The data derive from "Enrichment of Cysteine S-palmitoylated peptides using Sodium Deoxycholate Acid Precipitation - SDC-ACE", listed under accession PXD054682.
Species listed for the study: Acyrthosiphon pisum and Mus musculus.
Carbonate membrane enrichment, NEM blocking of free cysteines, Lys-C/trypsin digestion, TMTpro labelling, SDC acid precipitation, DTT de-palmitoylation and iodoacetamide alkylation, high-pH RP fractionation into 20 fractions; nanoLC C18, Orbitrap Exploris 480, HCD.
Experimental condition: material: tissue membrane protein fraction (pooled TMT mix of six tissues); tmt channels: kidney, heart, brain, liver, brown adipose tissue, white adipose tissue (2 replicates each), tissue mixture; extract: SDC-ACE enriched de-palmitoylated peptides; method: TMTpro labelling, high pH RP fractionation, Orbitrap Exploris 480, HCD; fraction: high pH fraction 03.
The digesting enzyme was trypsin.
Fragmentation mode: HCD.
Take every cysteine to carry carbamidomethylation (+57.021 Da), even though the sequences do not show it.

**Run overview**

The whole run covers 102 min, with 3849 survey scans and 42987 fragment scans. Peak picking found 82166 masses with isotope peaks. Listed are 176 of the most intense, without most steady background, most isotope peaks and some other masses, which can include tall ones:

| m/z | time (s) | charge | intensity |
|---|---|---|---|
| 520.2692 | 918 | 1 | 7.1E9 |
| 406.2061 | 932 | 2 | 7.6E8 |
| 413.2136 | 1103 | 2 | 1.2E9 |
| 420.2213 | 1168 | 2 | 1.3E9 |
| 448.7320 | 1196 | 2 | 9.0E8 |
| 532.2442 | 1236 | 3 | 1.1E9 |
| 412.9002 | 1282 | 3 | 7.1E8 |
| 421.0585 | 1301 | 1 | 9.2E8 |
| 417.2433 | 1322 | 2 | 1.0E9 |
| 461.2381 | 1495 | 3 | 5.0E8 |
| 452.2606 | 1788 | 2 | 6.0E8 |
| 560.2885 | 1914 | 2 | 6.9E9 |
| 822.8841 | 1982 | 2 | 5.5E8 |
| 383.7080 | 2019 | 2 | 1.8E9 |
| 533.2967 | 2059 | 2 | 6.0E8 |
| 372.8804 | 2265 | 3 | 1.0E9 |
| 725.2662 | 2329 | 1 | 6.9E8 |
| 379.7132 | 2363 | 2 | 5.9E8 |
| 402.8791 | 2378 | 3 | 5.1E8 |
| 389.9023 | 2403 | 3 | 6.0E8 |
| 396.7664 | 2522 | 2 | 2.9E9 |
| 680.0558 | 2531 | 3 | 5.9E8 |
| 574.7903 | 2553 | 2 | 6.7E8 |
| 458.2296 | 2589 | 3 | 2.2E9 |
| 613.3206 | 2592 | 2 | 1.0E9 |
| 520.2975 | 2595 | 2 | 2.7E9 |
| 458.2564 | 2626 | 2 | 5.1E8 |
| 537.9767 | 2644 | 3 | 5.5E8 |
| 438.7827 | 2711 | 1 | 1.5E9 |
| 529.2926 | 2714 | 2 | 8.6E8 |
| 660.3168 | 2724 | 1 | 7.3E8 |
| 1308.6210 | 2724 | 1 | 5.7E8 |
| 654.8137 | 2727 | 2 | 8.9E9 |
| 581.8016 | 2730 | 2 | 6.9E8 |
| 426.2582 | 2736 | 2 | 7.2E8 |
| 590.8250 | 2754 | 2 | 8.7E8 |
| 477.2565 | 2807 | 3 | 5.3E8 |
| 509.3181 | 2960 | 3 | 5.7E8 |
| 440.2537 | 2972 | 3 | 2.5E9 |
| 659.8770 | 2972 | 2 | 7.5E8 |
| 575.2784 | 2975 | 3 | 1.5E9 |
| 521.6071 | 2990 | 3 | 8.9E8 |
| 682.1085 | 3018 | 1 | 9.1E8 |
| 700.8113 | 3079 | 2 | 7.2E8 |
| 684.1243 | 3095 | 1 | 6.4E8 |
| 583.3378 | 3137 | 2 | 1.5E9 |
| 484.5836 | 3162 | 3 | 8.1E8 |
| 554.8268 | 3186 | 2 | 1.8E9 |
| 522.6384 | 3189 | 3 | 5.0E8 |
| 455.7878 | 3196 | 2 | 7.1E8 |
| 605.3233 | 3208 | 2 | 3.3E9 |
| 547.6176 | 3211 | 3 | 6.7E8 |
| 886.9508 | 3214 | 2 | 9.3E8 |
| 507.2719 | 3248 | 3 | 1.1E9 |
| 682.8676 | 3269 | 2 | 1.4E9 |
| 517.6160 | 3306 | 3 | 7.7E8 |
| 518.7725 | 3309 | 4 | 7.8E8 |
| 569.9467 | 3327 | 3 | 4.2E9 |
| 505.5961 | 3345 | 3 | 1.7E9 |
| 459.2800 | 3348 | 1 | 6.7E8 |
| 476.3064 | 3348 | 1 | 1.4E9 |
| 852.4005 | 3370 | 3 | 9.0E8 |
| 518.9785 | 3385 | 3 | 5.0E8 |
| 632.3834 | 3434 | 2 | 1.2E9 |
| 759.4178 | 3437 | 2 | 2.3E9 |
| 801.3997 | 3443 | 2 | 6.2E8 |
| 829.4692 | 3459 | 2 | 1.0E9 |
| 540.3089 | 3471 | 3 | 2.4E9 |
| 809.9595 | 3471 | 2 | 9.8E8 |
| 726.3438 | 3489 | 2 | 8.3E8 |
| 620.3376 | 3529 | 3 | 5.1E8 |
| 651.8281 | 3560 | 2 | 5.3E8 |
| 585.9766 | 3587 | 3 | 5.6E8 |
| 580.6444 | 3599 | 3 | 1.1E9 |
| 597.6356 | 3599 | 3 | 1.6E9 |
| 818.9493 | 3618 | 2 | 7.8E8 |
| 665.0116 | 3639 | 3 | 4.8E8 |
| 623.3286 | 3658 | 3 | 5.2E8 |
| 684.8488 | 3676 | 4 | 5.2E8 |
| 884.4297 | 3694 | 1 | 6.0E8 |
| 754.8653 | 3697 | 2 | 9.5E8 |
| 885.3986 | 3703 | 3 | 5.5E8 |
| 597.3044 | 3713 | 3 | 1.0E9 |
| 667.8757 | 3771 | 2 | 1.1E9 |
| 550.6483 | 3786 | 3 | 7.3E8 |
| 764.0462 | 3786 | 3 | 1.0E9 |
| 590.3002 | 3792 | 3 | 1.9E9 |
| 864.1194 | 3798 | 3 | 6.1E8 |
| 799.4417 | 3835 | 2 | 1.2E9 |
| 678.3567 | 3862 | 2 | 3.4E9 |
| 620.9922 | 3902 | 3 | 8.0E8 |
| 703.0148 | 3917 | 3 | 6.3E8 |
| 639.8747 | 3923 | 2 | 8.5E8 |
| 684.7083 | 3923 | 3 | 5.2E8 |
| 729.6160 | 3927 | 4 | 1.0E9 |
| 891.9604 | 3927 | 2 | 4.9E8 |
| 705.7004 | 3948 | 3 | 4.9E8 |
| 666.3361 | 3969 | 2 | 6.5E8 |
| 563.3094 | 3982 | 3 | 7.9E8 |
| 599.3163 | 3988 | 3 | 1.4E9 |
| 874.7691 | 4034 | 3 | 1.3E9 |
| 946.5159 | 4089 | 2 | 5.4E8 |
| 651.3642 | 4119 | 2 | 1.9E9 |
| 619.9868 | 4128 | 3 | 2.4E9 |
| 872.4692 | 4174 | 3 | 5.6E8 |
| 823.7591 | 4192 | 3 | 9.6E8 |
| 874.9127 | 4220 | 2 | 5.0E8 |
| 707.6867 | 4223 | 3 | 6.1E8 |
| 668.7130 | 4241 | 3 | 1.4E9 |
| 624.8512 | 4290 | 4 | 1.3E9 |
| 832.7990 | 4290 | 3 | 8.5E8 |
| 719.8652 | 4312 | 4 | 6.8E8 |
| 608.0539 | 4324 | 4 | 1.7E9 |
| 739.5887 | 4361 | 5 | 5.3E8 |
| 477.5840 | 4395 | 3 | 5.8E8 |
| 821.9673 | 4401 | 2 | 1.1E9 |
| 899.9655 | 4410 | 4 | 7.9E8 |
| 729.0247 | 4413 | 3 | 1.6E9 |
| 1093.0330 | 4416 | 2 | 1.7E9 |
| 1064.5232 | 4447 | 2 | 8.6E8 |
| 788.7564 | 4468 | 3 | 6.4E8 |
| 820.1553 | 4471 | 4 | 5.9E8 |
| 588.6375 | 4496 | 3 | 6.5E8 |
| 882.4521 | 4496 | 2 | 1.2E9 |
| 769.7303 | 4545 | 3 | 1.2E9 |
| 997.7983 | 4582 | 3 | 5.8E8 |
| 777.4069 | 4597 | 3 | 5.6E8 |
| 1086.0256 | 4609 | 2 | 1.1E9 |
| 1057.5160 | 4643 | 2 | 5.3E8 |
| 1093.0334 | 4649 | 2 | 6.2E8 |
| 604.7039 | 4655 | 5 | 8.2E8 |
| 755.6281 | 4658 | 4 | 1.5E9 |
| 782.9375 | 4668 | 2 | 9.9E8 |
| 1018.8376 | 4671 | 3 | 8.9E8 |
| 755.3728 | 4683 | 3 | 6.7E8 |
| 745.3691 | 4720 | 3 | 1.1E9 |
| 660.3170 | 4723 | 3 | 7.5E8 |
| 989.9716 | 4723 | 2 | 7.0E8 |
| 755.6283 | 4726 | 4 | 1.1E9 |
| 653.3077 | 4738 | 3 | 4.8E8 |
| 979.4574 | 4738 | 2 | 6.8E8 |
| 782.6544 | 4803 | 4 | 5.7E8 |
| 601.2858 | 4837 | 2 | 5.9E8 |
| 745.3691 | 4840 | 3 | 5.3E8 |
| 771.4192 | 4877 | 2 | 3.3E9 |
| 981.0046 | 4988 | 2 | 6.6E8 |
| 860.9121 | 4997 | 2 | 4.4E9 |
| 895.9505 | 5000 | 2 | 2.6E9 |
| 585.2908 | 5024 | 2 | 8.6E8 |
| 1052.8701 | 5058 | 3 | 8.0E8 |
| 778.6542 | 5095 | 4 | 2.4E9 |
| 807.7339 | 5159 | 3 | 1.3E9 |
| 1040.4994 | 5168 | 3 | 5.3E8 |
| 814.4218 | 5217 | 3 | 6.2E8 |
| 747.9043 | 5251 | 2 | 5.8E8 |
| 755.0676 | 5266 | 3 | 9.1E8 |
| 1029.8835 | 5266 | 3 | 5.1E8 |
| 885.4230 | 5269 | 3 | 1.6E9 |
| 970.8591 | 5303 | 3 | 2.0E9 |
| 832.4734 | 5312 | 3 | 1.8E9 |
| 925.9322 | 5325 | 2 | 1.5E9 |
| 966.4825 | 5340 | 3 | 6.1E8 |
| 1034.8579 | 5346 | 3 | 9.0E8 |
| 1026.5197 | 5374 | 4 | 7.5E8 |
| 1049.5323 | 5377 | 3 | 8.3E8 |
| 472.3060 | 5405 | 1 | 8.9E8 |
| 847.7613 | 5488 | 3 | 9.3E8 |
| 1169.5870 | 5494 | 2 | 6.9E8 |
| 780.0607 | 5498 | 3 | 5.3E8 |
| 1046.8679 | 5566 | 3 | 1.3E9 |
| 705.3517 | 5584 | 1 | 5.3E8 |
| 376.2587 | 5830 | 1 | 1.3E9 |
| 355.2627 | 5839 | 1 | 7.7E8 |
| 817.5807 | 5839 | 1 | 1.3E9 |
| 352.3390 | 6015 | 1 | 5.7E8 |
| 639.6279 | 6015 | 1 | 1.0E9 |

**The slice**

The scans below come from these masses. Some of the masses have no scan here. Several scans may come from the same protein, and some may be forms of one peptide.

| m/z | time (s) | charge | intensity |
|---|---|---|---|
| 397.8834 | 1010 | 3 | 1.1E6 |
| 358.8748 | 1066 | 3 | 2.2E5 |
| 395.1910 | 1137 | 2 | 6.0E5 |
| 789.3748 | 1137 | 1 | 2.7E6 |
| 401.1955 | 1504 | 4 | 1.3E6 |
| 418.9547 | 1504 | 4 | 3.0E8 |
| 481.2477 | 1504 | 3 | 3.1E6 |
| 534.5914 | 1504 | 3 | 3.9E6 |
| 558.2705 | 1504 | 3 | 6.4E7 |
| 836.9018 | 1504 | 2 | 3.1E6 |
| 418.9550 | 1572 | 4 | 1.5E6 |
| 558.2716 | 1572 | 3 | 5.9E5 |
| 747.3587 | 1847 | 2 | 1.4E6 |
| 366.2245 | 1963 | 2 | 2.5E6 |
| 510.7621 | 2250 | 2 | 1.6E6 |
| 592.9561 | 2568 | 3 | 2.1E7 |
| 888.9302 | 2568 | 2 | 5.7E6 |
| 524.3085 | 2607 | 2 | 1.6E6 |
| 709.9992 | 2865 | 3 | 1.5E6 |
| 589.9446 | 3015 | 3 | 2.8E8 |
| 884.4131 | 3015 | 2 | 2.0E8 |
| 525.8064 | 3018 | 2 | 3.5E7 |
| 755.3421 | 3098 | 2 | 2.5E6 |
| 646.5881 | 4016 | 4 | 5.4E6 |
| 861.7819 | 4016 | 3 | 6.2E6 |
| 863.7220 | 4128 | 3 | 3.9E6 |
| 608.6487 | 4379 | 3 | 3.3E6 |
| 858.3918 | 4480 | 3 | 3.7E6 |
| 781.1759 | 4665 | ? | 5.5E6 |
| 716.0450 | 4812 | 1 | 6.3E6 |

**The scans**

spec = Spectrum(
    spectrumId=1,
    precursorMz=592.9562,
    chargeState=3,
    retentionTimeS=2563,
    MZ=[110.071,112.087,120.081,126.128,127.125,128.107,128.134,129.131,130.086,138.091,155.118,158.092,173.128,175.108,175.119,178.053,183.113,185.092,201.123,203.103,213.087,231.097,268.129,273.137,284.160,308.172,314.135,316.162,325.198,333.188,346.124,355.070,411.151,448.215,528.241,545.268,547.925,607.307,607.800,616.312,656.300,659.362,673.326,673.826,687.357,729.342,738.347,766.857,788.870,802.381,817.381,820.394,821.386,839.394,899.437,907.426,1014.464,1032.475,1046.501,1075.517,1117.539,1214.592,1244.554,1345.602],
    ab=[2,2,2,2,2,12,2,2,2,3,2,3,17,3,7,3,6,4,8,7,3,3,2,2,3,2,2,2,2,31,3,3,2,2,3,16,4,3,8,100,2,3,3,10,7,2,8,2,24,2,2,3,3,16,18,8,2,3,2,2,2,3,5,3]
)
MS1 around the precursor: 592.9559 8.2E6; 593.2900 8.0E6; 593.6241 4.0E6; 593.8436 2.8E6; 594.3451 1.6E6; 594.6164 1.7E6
Shortlist:
1. VTTEDPARSFQPDTGR: 99%
Protein: Pyruvate carboxylase, mitochondrial (Pc, Q05920)
Interpreted peaks: 175.12 y1; 333.19 y3; 448.22 y4; 545.27 y5; 273.14 y5^2; 673.33 y6; 820.39 y7; 907.43 y8; 616.31 y11^2; 673.83 y12^2; 738.35 y13^2; 788.87 y14^2; 839.39 y15^2; 201.12 b2; 158.09 y1-NH3; 316.16 y3-NH3; 528.24 y5-NH3; 656.30 y6-NH3; 802.38 y7-H2O; 1046.50 y9-NH3; 1117.54 y10-NH3; 607.31 y11-H2O^2; 729.34 y13-H2O^2; 183.11 b2-H2O; 284.16 b3-H2O; 173.13 a2; 175.11 int TT-CO; 185.09 int DP-CO; 203.10 int TT; 213.09 int DP; 231.10 int TE; 314.14 int PDT; 325.20 int PAR; 346.12 int TED; 687.36 int PARSFQ; 112.09 immonium R-NH3; 120.08 immonium F

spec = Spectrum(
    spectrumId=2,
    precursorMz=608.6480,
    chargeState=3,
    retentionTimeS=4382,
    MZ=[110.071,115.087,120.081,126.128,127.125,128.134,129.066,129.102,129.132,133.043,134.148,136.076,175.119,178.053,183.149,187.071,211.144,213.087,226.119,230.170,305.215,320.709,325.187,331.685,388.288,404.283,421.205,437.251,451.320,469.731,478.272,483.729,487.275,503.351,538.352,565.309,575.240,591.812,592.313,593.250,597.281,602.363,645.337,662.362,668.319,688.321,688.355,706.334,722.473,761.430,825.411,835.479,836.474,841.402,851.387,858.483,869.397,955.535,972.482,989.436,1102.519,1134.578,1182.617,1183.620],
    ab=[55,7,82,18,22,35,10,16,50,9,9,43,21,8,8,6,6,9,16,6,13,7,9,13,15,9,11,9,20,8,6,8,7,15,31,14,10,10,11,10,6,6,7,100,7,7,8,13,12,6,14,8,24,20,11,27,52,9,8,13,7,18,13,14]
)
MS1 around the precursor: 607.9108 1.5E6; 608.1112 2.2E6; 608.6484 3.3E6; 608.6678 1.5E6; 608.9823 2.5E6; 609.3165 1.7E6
Shortlist:
1. ECFRLYPPVPQVYR: 99%
Protein: Cytochrome P450 4B1 (Cyp4b1, Q64462)
Interpreted peaks: 175.12 y1; 437.25 y3; 565.31 y4; 662.36 y5; 331.69 y5^2; 761.43 y6; 858.48 y7; 955.54 y8; 478.27 y8^2; 593.25 b4; 706.33 b5; 869.40 b6; 483.73 b7^2; 825.41 b13^2; 645.34 y5-NH3; 575.24 b4-H2O; 688.32 b5-H2O; 851.39 b6-H2O; 841.40 a6; 226.12 int PQ; 325.19 int VPQ; 120.08 immonium F; 133.04 immonium C(cam); 136.08 immonium Y

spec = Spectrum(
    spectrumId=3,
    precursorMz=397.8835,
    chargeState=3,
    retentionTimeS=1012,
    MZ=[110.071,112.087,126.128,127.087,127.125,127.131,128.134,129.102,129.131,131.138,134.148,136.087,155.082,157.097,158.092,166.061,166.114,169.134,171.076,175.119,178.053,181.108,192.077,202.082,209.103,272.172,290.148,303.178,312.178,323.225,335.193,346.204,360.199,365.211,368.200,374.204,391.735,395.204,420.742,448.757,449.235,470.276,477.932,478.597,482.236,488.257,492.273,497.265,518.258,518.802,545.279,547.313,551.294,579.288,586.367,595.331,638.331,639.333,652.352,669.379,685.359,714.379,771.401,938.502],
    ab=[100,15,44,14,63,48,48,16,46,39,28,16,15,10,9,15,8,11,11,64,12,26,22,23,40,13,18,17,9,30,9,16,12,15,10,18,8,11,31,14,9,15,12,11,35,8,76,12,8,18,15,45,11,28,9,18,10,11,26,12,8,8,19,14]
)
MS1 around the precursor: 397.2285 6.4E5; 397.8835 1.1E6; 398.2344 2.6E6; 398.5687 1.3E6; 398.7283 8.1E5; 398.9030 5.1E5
Shortlist:
1. AHSNLGPSRPR: 99%
Protein: Phosphatidylinositol polyphosphate 5-phosphatase type IV (Inpp5e, Q9JII1)
Interpreted peaks: 175.12 y1; 272.17 y2; 669.38 y6; 335.19 y6^2; 391.74 y7^2; 448.76 y8^2; 492.27 y9^2; 374.20 y10^3; 209.10 b2; 158.09 y1-NH3; 595.33 y5-NH3; 652.35 y6-NH3; 181.11 a2; 110.07 immonium H; 112.09 immonium R-NH3

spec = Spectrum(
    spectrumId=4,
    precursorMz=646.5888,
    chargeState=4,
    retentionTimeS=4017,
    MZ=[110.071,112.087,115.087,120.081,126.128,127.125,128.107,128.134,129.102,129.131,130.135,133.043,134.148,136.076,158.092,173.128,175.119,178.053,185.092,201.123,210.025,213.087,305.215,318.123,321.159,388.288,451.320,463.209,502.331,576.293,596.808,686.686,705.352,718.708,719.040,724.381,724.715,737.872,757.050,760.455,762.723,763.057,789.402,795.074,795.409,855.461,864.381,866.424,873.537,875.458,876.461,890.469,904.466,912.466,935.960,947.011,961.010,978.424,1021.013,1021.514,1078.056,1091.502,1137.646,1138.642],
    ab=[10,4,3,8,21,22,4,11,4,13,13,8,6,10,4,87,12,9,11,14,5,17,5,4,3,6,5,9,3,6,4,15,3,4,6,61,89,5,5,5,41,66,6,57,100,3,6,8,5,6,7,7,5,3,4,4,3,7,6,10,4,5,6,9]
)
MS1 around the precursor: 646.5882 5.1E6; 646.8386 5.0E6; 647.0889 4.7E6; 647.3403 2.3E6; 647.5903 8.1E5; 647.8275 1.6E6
Shortlist:
1. SLPDLGLRQENIRINGCAIQCR: 99%
Protein: Pyruvate carboxylase, mitochondrial (Pc, Q05920)
Interpreted peaks: 175.12 y1; 463.21 y3; 576.29 y4; 864.38 y7; 978.42 y8; 1091.50 y9; 737.87 y12^2; 866.42 y14^2; 686.69 y17^3; 724.38 y18^3; 762.72 y19^3; 795.07 y20^3; 201.12 b2; 158.09 y1-NH3; 318.12 y2-NH3; 935.96 y15-NH3^2; 1021.01 y17-NH3^2; 173.13 a2; 112.09 immonium R-NH3; 133.04 immonium C(cam); 724.72 y18^3 isotope; 763.06 y19^3 isotope; 795.41 y20^3 isotope; 1021.51 y17-NH3^2 isotope

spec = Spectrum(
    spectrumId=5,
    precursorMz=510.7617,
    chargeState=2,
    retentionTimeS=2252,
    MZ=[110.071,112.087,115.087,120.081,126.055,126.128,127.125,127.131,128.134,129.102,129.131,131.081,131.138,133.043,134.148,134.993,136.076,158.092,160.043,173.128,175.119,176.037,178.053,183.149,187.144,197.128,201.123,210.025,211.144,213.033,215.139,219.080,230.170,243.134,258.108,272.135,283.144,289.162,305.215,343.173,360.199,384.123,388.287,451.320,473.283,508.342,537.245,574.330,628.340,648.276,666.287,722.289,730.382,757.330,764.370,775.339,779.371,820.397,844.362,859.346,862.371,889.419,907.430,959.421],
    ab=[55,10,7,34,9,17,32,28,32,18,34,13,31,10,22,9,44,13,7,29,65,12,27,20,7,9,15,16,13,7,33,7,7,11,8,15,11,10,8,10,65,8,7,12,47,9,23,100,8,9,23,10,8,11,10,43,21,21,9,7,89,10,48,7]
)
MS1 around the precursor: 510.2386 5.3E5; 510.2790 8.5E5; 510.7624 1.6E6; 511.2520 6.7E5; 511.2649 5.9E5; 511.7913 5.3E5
Shortlist: no peptide assigned

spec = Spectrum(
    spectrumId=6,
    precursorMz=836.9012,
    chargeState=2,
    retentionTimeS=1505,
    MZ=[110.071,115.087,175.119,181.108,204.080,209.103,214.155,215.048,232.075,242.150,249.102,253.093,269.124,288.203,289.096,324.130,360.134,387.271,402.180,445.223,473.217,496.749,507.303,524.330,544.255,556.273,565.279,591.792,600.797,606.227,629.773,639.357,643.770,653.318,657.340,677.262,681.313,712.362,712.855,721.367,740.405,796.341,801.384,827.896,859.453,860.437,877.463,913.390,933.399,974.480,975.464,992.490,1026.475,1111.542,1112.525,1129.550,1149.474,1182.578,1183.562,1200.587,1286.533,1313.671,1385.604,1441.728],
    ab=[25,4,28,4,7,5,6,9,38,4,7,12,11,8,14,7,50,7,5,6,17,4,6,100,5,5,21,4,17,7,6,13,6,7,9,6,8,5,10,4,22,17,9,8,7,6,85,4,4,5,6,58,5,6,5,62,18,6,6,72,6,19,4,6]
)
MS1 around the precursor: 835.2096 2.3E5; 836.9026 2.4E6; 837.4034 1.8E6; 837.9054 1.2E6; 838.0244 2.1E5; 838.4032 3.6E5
Shortlist:
1. ACQIAHDHTDHVIR: 99%
Protein: Cytochrome P450 4B1 (Cyp4b1, Q64462)
Interpreted peaks: 175.12 y1; 288.20 y2; 387.27 y3; 524.33 y4; 639.36 y5; 740.41 y6; 877.46 y7; 992.49 y8; 496.75 y8^2; 1129.55 y9; 565.28 y9^2; 1200.59 y10; 600.80 y10^2; 1313.67 y11; 657.34 y11^2; 1441.73 y12; 721.37 y12^2; 801.38 y13^2; 232.08 b2; 360.13 b3; 473.22 b4; 544.26 b5; 681.31 b6; 796.34 b7; 933.40 b8; 1149.47 b10; 1286.53 b11; 643.77 b11^2; 1385.60 b12; 507.30 y4-NH3; 859.45 y7-H2O; 860.44 y7-NH3; 974.48 y8-H2O; 975.46 y8-NH3; 1111.54 y9-H2O; 1112.53 y9-NH3; 556.27 y9-H2O^2; 1182.58 y10-H2O; 1183.56 y10-NH3; 591.79 y10-H2O^2; 712.36 y12-H2O^2; 712.86 y12-NH3^2; 204.08 a2; 445.22 a4; 653.32 a6; 827.90 prec-H2O^2; 181.11 int AH-CO; 209.10 int AH; 214.16 int QI-CO; 242.15 int QI; 253.09 int HD; 289.10 int CQ; 324.13 int AHD; 402.18 int CQI; 110.07 immonium H

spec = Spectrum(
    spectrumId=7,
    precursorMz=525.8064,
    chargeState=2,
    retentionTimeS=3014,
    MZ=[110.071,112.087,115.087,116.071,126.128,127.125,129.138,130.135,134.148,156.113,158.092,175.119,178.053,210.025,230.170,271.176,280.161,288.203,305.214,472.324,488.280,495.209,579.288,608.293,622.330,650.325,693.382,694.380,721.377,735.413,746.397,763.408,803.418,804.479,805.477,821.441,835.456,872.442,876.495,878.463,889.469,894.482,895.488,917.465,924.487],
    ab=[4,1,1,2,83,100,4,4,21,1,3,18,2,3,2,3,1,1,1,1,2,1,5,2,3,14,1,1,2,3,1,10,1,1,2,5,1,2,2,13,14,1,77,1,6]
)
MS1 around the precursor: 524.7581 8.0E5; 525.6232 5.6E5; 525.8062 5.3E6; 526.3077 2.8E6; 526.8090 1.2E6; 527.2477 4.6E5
Shortlist: not identified

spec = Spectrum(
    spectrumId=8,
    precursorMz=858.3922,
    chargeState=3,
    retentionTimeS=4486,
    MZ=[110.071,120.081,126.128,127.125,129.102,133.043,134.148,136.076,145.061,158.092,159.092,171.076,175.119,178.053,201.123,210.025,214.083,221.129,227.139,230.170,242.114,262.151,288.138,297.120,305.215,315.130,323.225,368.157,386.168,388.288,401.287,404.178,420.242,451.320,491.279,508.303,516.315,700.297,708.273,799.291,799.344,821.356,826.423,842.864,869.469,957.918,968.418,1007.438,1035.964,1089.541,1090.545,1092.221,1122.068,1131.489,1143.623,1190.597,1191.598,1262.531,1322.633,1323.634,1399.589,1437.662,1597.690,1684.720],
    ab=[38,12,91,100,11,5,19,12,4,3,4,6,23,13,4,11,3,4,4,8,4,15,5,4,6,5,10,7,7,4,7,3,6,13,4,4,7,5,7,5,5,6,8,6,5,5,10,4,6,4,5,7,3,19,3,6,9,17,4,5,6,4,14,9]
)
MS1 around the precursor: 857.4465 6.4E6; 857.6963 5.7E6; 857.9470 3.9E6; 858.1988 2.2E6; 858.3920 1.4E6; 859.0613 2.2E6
Shortlist:
1. SGSTAVGVMVSPTHMYFINCGDSR: 99%
Protein: Protein phosphatase 1B (Ppm1b, P36993)
Interpreted peaks: 175.12 y1; 262.15 y2; 708.27 y6; 821.36 y7; 968.42 y8; 1131.49 y9; 1262.53 y10; 1399.59 y11; 700.30 y11^2; 1597.69 y13; 799.34 y13^2; 1684.72 y14; 842.86 y14^2; 957.92 y16^2; 1035.96 y18^2; 145.06 b2; 404.18 b5; 158.09 y1-NH3; 214.08 b3-H2O; 315.13 b4-H2O; 386.17 b5-H2O; 288.14 int GVM; 110.07 immonium H; 120.08 immonium F; 133.04 immonium C(cam); 136.08 immonium Y

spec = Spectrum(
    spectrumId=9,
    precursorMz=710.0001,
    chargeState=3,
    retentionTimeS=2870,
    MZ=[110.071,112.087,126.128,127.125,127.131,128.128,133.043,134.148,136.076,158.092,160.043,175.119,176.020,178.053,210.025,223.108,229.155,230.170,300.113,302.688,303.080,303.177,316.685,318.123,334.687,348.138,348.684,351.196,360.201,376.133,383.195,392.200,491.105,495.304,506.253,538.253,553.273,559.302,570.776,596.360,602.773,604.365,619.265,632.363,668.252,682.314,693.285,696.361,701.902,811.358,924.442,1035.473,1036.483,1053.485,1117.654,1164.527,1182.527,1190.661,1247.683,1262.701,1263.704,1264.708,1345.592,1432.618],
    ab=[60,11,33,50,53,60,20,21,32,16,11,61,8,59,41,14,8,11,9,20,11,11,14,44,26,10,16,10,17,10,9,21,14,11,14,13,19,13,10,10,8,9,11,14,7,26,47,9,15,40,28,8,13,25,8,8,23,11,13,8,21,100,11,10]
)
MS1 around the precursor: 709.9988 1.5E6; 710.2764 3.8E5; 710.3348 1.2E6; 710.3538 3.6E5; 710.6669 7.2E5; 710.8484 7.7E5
Shortlist:
1. GM(ox)RVVHSYEELEENYTR: 99%
Protein: Pyruvate carboxylase, mitochondrial (Pc, Q05920)
Interpreted peaks: 175.12 y1; 553.27 y4; 682.31 y5; 811.36 y6; 924.44 y7; 1053.49 y8; 1182.53 y9; 1345.59 y10; 1432.62 y11; 559.30 b5; 696.36 b6; 348.68 b6^2; 392.20 b7^2; 538.25 b9^2; 602.77 b10^2; 158.09 y1-NH3; 1035.47 y8-H2O; 1164.53 y9-H2O; 495.30 b5-CH4SO; 632.36 b6-CH4SO; 383.20 b7-H2O^2; 110.07 immonium H; 112.09 immonium R-NH3; 136.08 immonium Y

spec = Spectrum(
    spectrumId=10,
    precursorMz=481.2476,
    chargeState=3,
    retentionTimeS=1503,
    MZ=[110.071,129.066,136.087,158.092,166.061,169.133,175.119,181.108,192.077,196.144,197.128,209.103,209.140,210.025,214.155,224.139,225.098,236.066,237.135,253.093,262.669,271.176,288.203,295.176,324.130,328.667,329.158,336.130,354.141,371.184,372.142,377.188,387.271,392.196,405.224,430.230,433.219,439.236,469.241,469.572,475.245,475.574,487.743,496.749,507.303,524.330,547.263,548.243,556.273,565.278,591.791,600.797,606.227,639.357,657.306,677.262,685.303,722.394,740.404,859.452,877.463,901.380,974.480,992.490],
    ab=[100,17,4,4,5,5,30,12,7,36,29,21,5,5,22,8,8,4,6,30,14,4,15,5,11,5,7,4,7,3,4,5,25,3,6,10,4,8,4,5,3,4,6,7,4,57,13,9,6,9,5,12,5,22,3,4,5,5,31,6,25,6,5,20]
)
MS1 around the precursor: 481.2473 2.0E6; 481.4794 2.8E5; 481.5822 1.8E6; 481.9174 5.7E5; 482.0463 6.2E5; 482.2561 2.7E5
Relative to scan 6, the neutral mass is about 231.07 Da lighter. The two peak together, so the shorter may have broken off the longer in the ion source. The peaks in common include scan 6's y3, y4, y5, y6, y7, y8, y8^2 and y10^2. Shifted by that mass: that scan's b7 to 565.28 (b5 here).
Shortlist:
1. QIAHDHTDHVIR: 99%
Protein: Cytochrome P450 4B1 (Cyp4b1, Q64462)
Interpreted peaks: 175.12 y1; 288.20 y2; 387.27 y3; 524.33 y4; 262.67 y4^2; 639.36 y5; 740.40 y6; 877.46 y7; 439.24 y7^2; 992.49 y8; 496.75 y8^2; 377.19 y9^3; 600.80 y10^2; 565.28 b5; 158.09 y1-NH3; 271.18 y2-NH3; 507.30 y4-NH3; 722.39 y6-H2O; 859.45 y7-H2O; 430.23 y7-H2O^2; 974.48 y8-H2O; 487.74 y8-H2O^2; 556.27 y9-H2O^2; 591.79 y10-H2O^2; 224.14 b2-H2O; 295.18 b3-H2O; 433.22 b4-NH3; 547.26 b5-H2O; 548.24 b5-NH3; 685.30 b6-NH3; 901.38 b8-NH3; 214.16 a2; 475.25 prec-H2O^3; 475.57 prec-NH3^3; 181.11 int AH-CO; 209.10 int AH; 209.14 int HV-CO; 225.10 int HD-CO; 237.14 int HV; 253.09 int HD; 324.13 int AHD; 336.13 int DHT-H2O; 354.14 int DHT; 110.07 immonium H

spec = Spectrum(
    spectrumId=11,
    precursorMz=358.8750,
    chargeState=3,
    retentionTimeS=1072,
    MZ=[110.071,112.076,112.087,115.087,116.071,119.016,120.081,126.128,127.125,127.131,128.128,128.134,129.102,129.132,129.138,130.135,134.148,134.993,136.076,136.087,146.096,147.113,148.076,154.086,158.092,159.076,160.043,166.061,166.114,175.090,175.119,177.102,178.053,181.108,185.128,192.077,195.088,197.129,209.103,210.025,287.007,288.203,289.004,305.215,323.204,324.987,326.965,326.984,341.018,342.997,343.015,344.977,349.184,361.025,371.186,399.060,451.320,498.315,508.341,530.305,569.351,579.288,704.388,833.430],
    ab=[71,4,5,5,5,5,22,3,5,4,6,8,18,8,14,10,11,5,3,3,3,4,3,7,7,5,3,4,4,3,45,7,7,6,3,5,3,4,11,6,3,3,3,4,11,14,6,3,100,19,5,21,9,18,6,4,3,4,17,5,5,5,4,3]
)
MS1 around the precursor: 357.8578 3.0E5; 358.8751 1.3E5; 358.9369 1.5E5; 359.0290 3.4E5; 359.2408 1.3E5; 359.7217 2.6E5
Shortlist:
1. LKEAGCKLR: 90%
Protein: C->U-editing enzyme APOBEC-2 (Apobec2, Q9WV35)
Interpreted peaks: 175.12 y1; 288.20 y2; 704.39 y6; 833.43 y7; 158.09 y1-NH3; 112.09 immonium R-NH3

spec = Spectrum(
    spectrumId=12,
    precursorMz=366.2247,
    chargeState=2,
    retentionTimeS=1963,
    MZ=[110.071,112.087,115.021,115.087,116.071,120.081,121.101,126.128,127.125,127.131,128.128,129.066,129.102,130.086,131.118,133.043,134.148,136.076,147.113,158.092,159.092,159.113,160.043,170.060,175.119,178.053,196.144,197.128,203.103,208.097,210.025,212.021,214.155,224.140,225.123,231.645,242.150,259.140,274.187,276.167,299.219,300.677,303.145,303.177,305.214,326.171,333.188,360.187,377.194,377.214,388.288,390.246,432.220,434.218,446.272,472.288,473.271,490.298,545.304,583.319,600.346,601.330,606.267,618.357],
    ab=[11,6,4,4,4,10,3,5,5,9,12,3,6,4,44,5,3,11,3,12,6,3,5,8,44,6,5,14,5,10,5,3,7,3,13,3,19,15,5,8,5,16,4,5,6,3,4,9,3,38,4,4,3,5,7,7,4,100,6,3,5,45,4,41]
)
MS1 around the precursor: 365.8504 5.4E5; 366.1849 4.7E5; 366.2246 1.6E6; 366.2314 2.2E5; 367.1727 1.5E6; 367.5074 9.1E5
Shortlist:
1. IAGLTTR: 40%
2. LAGITTR: 40%
Mass alone cannot separate the I and L versions.
Protein: Sodium/potassium-transporting ATPase subunit alpha (A0A8R2B8U3, Acyrthosiphon pisum)
Interpreted peaks (first sequence): 175.12 y1; 276.17 y2; 377.21 y3; 490.30 y4; 618.36 y6; 242.15 b3; 158.09 y1-NH3; 259.14 y2-NH3; 360.19 y3-NH3; 472.29 y4-H2O; 473.27 y4-NH3; 600.35 y6-H2O; 601.33 y6-NH3; 300.68 y6-H2O^2; 224.14 b3-H2O; 214.16 a3; 129.07 int AG; 203.10 int TT; 112.09 immonium R-NH3

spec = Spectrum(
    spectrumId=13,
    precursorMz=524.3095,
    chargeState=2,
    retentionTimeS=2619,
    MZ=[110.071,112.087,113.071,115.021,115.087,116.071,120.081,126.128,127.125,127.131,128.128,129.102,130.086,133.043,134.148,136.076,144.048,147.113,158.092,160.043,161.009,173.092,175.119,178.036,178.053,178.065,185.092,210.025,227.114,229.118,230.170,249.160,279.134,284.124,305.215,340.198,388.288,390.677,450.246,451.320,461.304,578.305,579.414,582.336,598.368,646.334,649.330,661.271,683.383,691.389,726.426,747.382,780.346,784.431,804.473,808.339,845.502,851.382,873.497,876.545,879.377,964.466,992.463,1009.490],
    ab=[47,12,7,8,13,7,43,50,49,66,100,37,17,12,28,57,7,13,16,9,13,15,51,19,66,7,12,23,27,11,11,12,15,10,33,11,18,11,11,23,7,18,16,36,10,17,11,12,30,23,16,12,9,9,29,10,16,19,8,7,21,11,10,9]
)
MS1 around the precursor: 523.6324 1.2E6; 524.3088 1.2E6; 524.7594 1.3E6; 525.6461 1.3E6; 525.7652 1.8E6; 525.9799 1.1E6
Shortlist:
1. SRLLQAGFR: 99%
Protein: Aspartyl aminopeptidase (Dnpep, Q9Z2W0)
Interpreted peaks: 175.12 y1; 450.25 y4; 578.31 y5; 691.39 y6; 804.47 y7; 598.37 b5; 726.43 b7; 873.50 b8; 158.09 y1-NH3; 227.11 b2-NH3; 340.20 b3-NH3; 845.50 a8; 112.09 immonium R-NH3; 120.08 immonium F

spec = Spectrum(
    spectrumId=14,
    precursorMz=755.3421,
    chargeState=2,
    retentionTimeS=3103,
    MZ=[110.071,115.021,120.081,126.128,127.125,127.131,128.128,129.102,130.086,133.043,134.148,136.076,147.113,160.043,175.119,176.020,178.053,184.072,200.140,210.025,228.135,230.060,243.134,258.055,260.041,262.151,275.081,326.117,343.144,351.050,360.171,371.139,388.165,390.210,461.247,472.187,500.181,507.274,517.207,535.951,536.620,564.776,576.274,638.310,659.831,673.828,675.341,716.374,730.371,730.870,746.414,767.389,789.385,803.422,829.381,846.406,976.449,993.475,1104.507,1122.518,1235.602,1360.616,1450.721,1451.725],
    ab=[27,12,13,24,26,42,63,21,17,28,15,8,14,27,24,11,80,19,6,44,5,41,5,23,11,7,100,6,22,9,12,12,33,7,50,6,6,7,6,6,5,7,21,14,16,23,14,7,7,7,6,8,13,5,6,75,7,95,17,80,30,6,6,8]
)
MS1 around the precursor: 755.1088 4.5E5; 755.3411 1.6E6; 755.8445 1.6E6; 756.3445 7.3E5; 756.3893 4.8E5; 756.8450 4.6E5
Shortlist:
1. CNIEFGNVDAQSR: 99%
Protein: ATP-sensitive inward rectifier potassium channel 1 (Kcnj1, O88335)
Interpreted peaks: 175.12 y1; 262.15 y2; 390.21 y3; 461.25 y4; 576.27 y5; 675.34 y6; 789.39 y7; 846.41 y8; 993.48 y9; 1122.52 y10; 1235.60 y11; 275.08 b2; 388.17 b3; 517.21 b4; 829.38 y8-NH3; 976.45 y9-NH3; 1104.51 y10-H2O; 258.06 b2-NH3; 371.14 b3-NH3; 500.18 b4-NH3; 133.04 a1; 360.17 a3; 200.14 int NI-CO; 228.14 int NI; 243.13 int IE; 120.08 immonium F

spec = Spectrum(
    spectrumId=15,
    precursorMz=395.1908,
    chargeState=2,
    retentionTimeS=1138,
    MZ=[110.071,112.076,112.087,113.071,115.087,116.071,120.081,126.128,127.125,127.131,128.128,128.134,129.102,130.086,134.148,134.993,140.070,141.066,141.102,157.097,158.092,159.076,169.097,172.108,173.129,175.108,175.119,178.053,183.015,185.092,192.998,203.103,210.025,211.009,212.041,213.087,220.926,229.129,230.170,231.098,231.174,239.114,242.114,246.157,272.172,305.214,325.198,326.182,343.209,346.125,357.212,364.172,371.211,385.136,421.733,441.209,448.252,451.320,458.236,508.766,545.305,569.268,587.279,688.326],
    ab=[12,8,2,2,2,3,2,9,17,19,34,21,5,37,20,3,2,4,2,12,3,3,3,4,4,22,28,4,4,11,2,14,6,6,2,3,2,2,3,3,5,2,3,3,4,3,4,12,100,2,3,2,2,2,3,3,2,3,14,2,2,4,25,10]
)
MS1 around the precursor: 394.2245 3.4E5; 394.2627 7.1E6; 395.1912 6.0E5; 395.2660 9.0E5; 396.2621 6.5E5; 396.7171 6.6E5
Shortlist:
1. TTEDPAR: 99%
Protein: Pyruvate carboxylase, mitochondrial (Pc, Q05920)
Interpreted peaks: 175.12 y1; 246.16 y2; 343.21 y3; 458.24 y4; 587.28 y5; 688.33 y6; 203.10 b2; 158.09 y1-NH3; 229.13 y2-NH3; 325.20 y3-H2O; 326.18 y3-NH3; 441.21 y4-NH3; 569.27 y5-H2O; 185.09 b2-H2O; 175.11 a2; 141.10 int PA-CO; 169.10 int PA; 213.09 int DP; 231.10 int TE; 346.13 int TED; 112.09 immonium R-NH3

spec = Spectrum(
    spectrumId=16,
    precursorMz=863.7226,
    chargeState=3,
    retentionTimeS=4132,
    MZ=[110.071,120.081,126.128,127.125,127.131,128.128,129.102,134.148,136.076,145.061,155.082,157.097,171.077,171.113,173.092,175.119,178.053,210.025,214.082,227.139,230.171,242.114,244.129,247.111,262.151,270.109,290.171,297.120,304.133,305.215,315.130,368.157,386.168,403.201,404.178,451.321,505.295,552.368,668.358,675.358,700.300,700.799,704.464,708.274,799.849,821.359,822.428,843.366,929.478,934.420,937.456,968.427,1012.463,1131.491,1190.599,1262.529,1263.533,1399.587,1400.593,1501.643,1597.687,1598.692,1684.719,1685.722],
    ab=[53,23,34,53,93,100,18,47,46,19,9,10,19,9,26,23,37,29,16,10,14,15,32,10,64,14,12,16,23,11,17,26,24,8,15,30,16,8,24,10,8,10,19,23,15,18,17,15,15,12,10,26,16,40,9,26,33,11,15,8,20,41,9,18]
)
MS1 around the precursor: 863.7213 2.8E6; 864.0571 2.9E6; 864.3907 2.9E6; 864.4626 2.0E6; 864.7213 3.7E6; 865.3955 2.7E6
Relative to scan 8, this peptide measures about 15.99 Da heavier. Recurring here: that scan's y7, y8, y9, y10, y11, y11^2, y13 and y14.
Shortlist:
1. SGSTAVGVM(ox)VSPTHMYFINCGDSR: 99%
Protein: Protein phosphatase 1B (Ppm1b, P36993)
Interpreted peaks: 175.12 y1; 262.15 y2; 708.27 y6; 821.36 y7; 968.43 y8; 1131.49 y9; 1262.53 y10; 1399.59 y11; 700.30 y11^2; 1597.69 y13; 1684.72 y14; 145.06 b2; 404.18 b5; 214.08 b3-H2O; 315.13 b4-H2O; 386.17 b5-H2O; 304.13 int GVM(ox); 403.20 int VGVM(ox); 110.07 immonium H; 120.08 immonium F; 136.08 immonium Y; 700.80 y11^2 isotope; 1263.53 y10 isotope; 1400.59 y11 isotope; 1685.72 y14 isotope

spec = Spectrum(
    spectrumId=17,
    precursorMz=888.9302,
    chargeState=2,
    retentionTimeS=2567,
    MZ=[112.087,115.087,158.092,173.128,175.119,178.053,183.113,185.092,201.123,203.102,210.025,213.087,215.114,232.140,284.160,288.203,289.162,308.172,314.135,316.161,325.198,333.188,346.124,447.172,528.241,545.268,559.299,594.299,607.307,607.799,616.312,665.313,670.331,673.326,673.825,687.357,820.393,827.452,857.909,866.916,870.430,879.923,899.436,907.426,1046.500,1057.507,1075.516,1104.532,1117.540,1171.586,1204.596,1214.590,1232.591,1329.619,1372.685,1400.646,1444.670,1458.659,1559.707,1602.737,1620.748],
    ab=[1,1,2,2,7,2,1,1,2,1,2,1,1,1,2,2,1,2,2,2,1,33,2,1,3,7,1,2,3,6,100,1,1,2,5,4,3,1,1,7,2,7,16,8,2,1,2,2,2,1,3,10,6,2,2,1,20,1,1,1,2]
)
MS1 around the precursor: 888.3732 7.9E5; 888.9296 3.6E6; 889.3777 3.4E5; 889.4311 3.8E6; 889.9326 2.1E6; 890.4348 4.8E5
Same neutral mass as scan 1, in a different charge state and at about the same time. The peaks in common include that scan's y1, y3, y5, y6, y7, y8, y11^2 and y12^2.
Shortlist:
1. VTTEDPARSFQPDTGR: 99%
Protein: Pyruvate carboxylase, mitochondrial (Pc, Q05920)
Interpreted peaks: 175.12 y1; 232.14 y2; 333.19 y3; 545.27 y5; 673.33 y6; 820.39 y7; 907.43 y8; 616.31 y11^2; 673.83 y12^2; 201.12 b2; 870.43 b8; 1104.53 b10; 1232.59 b11; 1444.67 b13; 1602.74 b15; 158.09 y1-NH3; 215.11 y2-NH3; 316.16 y3-NH3; 528.24 y5-NH3; 1046.50 y9-NH3; 1117.54 y10-NH3; 607.31 y11-H2O^2; 1458.66 y13-NH3; 1559.71 y14-NH3; 183.11 b2-H2O; 284.16 b3-H2O; 607.80 b11-H2O^2; 173.13 a2; 1204.60 a11; 879.92 prec-H2O^2; 185.09 int DP-CO; 203.10 int TT; 213.09 int DP; 314.14 int PDT; 325.20 int PAR; 346.12 int TED; 447.17 int TTED; 559.30 int PARSF; 687.36 int PARSFQ; 112.09 immonium R-NH3

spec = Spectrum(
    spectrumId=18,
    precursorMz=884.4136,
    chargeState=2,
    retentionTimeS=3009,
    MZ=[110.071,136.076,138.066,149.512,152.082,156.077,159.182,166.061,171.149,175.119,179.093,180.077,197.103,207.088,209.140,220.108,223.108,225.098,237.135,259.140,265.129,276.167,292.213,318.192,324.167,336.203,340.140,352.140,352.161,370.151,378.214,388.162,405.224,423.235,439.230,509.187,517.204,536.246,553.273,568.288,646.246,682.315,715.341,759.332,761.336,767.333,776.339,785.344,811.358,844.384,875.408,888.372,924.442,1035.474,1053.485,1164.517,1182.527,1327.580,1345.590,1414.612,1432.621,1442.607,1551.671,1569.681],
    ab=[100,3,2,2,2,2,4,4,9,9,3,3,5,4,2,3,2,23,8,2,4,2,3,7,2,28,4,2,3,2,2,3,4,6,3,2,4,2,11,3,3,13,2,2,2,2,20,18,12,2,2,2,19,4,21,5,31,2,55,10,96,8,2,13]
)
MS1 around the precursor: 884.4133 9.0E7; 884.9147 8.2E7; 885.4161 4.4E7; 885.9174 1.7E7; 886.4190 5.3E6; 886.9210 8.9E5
Relative to scan 9, the neutral mass is about 360.17 Da lighter. The peaks in common include scan 9's y4, y5, y6, y7, y8, y9, y10 and y11. Shifted by that mass: that scan's b6 to 336.20 (b3 here).
Shortlist:
1. VVHSYEELEENYTR: 99%
Protein: Pyruvate carboxylase, mitochondrial (Pc, Q05920)
Interpreted peaks: 175.12 y1; 276.17 y2; 439.23 y3; 553.27 y4; 682.32 y5; 811.36 y6; 924.44 y7; 1053.49 y8; 1182.53 y9; 1345.59 y10; 1432.62 y11; 1569.68 y12; 785.34 y12^2; 336.20 b3; 423.24 b4; 715.34 b6; 844.38 b7; 259.14 y2-NH3; 536.25 y4-NH3; 1035.47 y8-H2O; 1164.52 y9-H2O; 1327.58 y10-H2O; 1414.61 y11-H2O; 1551.67 y12-H2O; 776.34 y12-H2O^2; 318.19 b3-H2O; 405.22 b4-H2O; 568.29 b5-H2O; 171.15 a2; 875.41 prec-H2O^2; 197.10 int HS-CO; 207.09 int HS-H2O; 209.14 int VH-CO; 225.10 int HS; 237.14 int VH; 324.17 int VHS; 370.15 int HSY-H2O; 388.16 int HSY; 509.19 int SYEE; 517.20 int HSYE; 110.07 immonium H; 136.08 immonium Y

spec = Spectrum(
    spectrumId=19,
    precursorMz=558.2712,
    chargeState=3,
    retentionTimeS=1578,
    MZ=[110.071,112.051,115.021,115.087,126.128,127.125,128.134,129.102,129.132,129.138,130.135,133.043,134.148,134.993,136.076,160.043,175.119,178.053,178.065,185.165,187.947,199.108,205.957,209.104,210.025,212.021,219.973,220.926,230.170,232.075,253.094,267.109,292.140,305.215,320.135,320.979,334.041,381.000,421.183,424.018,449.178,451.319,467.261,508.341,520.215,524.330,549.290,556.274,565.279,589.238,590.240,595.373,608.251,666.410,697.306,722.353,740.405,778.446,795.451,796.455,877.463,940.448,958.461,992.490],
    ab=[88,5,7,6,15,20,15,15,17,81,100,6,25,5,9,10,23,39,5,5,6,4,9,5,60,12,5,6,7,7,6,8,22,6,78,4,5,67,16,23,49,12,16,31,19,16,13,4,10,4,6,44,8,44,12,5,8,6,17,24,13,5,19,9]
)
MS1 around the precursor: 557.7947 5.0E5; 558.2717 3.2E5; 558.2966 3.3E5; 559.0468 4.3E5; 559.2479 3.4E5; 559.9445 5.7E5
The same neutral mass as scan 6, at another charge. Recurring here: that scan's b2, y1, y4, y6, y7, y8 and y9^2.
Shortlist:
1. ACQIAHDHTDHVIR: 90%
Protein: Cytochrome P450 4B1 (Cyp4b1, Q64462)
Interpreted peaks: 175.12 y1; 524.33 y4; 740.41 y6; 877.46 y7; 992.49 y8; 565.28 y9^2; 232.08 b2; 556.27 y9-H2O^2; 110.07 immonium H; 133.04 immonium C(cam)

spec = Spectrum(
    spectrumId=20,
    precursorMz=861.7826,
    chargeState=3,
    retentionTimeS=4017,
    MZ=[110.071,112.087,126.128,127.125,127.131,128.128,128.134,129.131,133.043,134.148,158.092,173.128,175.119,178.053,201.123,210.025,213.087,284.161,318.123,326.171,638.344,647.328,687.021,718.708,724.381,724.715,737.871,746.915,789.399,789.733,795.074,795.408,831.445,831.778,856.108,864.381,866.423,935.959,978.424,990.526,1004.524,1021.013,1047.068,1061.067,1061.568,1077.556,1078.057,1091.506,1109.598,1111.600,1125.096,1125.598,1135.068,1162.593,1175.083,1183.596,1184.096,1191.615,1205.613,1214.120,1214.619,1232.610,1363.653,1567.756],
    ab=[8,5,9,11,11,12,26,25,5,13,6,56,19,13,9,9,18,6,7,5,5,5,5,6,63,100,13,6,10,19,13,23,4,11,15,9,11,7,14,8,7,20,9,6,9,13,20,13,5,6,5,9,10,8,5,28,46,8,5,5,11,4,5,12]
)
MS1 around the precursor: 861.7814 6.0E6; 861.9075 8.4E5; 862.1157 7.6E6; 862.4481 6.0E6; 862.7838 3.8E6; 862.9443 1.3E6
The same neutral mass as scan 4, in a different charge state and at about the same time. Recurring here: that scan's b2, y1, y7, y8, y9, y12^2, y14^2 and y20^3.
Shortlist:
1. SLPDLGLRQENIRINGCAIQCR: 99%
Protein: Pyruvate carboxylase, mitochondrial (Pc, Q05920)
Interpreted peaks: 175.12 y1; 647.33 y5; 864.38 y7; 978.42 y8; 1091.51 y9; 737.87 y12^2; 866.42 y14^2; 795.07 y20^3; 201.12 b2; 1109.60 b10; 746.92 b13^2; 1004.52 b18^2; 1061.07 b19^2; 1125.10 b20^2; 158.09 y1-NH3; 318.12 y2-NH3; 935.96 y15-NH3^2; 1021.01 y17-NH3^2; 1077.56 y18-NH3^2; 1135.07 y19-NH3^2; 1183.60 y20-NH3^2; 173.13 a2; 856.11 prec-NH3^3; 326.17 int LPD; 112.09 immonium R-NH3; 133.04 immonium C(cam); 795.41 y20^3 isotope; 1061.57 b19^2 isotope; 1078.06 y18-NH3^2 isotope; 1125.60 b20^2 isotope; 1184.10 y20-NH3^2 isotope

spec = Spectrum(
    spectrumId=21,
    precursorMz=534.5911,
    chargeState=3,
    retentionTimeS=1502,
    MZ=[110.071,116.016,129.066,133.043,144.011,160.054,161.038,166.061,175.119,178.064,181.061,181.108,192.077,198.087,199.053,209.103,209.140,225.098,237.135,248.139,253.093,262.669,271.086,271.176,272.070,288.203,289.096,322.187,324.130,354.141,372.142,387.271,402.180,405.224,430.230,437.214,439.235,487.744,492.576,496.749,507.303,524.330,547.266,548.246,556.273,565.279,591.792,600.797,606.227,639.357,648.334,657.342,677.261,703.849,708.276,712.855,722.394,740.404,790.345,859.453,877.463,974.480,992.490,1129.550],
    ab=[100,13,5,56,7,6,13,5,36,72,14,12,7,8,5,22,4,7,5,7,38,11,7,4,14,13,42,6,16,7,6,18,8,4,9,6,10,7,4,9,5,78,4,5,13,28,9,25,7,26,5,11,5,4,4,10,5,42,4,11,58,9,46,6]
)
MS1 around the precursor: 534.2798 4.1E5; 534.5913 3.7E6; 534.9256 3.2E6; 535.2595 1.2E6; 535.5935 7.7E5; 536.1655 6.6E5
Compared with scan 6, this peptide measures about 71.04 Da lighter. The two peak together, so the shorter may have broken off the longer in the ion source. Recurring here: scan 6's y6, y7, y8, y8^2, y9, y9^2, y10^2 and y11^2. Shifted by that mass: that scan's b3 to 289.10 (b2 here), b4 to 402.18 (b3 here).
Shortlist:
1. CQIAHDHTDHVIR: 99%
Protein: Cytochrome P450 4B1 (Cyp4b1, Q64462)
Interpreted peaks: 175.12 y1; 288.20 y2; 387.27 y3; 524.33 y4; 262.67 y4^2; 639.36 y5; 740.40 y6; 877.46 y7; 439.24 y7^2; 992.49 y8; 496.75 y8^2; 1129.55 y9; 565.28 y9^2; 600.80 y10^2; 657.34 y11^2; 289.10 b2; 402.18 b3; 271.18 y2-NH3; 507.30 y4-NH3; 722.39 y6-H2O; 859.45 y7-H2O; 430.23 y7-H2O^2; 974.48 y8-H2O; 487.74 y8-H2O^2; 556.27 y9-H2O^2; 591.79 y10-H2O^2; 648.33 y11-H2O^2; 712.86 y12-NH3^2; 271.09 b2-H2O; 272.07 b2-NH3; 708.28 b6-NH3; 133.04 a1; 181.11 int AH-CO; 209.10 int AH; 209.14 int HV-CO; 225.10 int HD-CO; 237.14 int HV; 253.09 int HD; 322.19 int IAH; 324.13 int AHD; 354.14 int DHT; 437.21 int IAHD; 110.07 immonium H

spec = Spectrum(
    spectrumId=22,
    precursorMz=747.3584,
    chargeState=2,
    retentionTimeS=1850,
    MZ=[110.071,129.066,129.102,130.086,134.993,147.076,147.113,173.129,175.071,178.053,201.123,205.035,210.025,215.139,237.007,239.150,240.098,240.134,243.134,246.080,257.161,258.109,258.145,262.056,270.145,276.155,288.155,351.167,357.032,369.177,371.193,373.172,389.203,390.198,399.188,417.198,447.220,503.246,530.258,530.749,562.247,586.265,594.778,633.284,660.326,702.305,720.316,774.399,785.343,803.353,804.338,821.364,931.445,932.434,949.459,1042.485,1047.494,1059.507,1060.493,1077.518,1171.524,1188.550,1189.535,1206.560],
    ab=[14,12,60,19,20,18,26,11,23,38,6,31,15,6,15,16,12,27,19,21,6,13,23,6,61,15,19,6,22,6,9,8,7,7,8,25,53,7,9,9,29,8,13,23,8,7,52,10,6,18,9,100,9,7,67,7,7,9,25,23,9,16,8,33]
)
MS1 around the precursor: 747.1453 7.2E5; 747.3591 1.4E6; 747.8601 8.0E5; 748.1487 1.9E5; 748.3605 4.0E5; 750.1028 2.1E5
Shortlist:
1. SSIEQKTSADGNEK: 99%
Protein: 14-3-3 protein gamma (Ywhag, P61982)
Interpreted peaks: 147.11 y1; 276.16 y2; 390.20 y3; 447.22 y4; 562.25 y5; 633.28 y6; 720.32 y7; 821.36 y8; 949.46 y9; 1077.52 y10; 1206.56 y11; 660.33 y12^2; 175.07 b2; 288.16 b3; 417.20 b4; 774.40 b7; 1047.49 b10; 129.10 y1-H2O; 130.09 y1-NH3; 258.15 y2-H2O; 373.17 y3-NH3; 702.31 y7-H2O; 803.35 y8-H2O; 804.34 y8-NH3; 931.45 y9-H2O; 932.43 y9-NH3; 1059.51 y10-H2O; 1060.49 y10-NH3; 530.26 y10-H2O^2; 530.75 y10-NH3^2; 1188.55 y11-H2O; 1189.54 y11-NH3; 594.78 y11-H2O^2; 270.15 b3-H2O; 399.19 b4-H2O; 147.08 a2; 389.20 a4; 173.13 int SI-CO; 201.12 int SI; 215.14 int IE-CO; 240.10 int EQ-H2O; 243.13 int IE; 257.16 int QK; 258.11 int EQ; 371.19 int IEQ

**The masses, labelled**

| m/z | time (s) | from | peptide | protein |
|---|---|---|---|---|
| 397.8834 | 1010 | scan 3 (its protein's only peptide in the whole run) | AHSNLGPSRPR | Inpp5e (rests on one peptide) |
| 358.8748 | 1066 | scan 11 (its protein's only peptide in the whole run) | LKEAGCKLR | Apobec2 (rests on one peptide) |
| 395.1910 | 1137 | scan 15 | TTEDPAR | Pc |
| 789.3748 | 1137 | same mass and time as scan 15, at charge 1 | TTEDPAR | Pc |
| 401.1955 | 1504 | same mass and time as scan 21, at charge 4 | CQIAHDHTDHVIR | Cyp4b1 |
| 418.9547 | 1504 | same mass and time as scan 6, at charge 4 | ACQIAHDHTDHVIR | Cyp4b1 |
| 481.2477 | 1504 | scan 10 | QIAHDHTDHVIR | Cyp4b1 |
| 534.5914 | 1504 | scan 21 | CQIAHDHTDHVIR | Cyp4b1 |
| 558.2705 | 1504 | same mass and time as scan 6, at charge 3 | ACQIAHDHTDHVIR | Cyp4b1 |
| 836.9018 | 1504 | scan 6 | ACQIAHDHTDHVIR | Cyp4b1 |
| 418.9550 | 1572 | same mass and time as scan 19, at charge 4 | ACQIAHDHTDHVIR | Cyp4b1 |
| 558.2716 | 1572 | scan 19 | ACQIAHDHTDHVIR | Cyp4b1 |
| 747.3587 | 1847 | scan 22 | SSIEQKTSADGNEK | Ywhag |
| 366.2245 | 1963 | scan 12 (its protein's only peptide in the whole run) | IAGLTTR (I or L uncertain) | Sodium/potassium-transporting ATPase subunit alpha (A0A8R2B8U3) (rests on one peptide) |
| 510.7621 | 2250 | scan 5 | no label | - |
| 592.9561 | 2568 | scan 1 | VTTEDPARSFQPDTGR | Pc |
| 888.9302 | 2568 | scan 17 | VTTEDPARSFQPDTGR | Pc |
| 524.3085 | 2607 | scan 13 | SRLLQAGFR | Dnpep |
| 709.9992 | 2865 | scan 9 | GM(ox)RVVHSYEELEENYTR | Pc |
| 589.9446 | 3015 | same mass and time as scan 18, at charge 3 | VVHSYEELEENYTR | Pc |
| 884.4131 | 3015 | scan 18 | VVHSYEELEENYTR | Pc |
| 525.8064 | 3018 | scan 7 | no label | - |
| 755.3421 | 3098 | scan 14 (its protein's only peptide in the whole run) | CNIEFGNVDAQSR | Kcnj1 (rests on one peptide) |
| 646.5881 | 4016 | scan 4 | SLPDLGLRQENIRINGCAIQCR | Pc |
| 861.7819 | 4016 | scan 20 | SLPDLGLRQENIRINGCAIQCR | Pc |
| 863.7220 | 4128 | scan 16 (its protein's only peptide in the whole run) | SGSTAVGVM(ox)VSPTHMYFINCGDSR | Ppm1b (rests on one peptide) |
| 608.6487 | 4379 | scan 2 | ECFRLYPPVPQVYR | Cyp4b1 |
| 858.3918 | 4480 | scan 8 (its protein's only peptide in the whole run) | SGSTAVGVMVSPTHMYFINCGDSR | Ppm1b (rests on one peptide) |
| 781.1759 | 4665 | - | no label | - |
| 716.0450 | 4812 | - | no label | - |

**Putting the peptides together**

- Scans 1, 4, 9, 15, 17, 18 and 20: 5 peptides of Pyruvate carboxylase, mitochondrial (Pc, Q05920). These scans cover residues 203-219 and 356-393 of its 1178 residues.
- Scans 2, 6, 10, 19 and 21: 4 peptides of Cytochrome P450 4B1 (Cyp4b1, Q64462). These scans cover residues 249-262 and 372-385 of its 511 residues.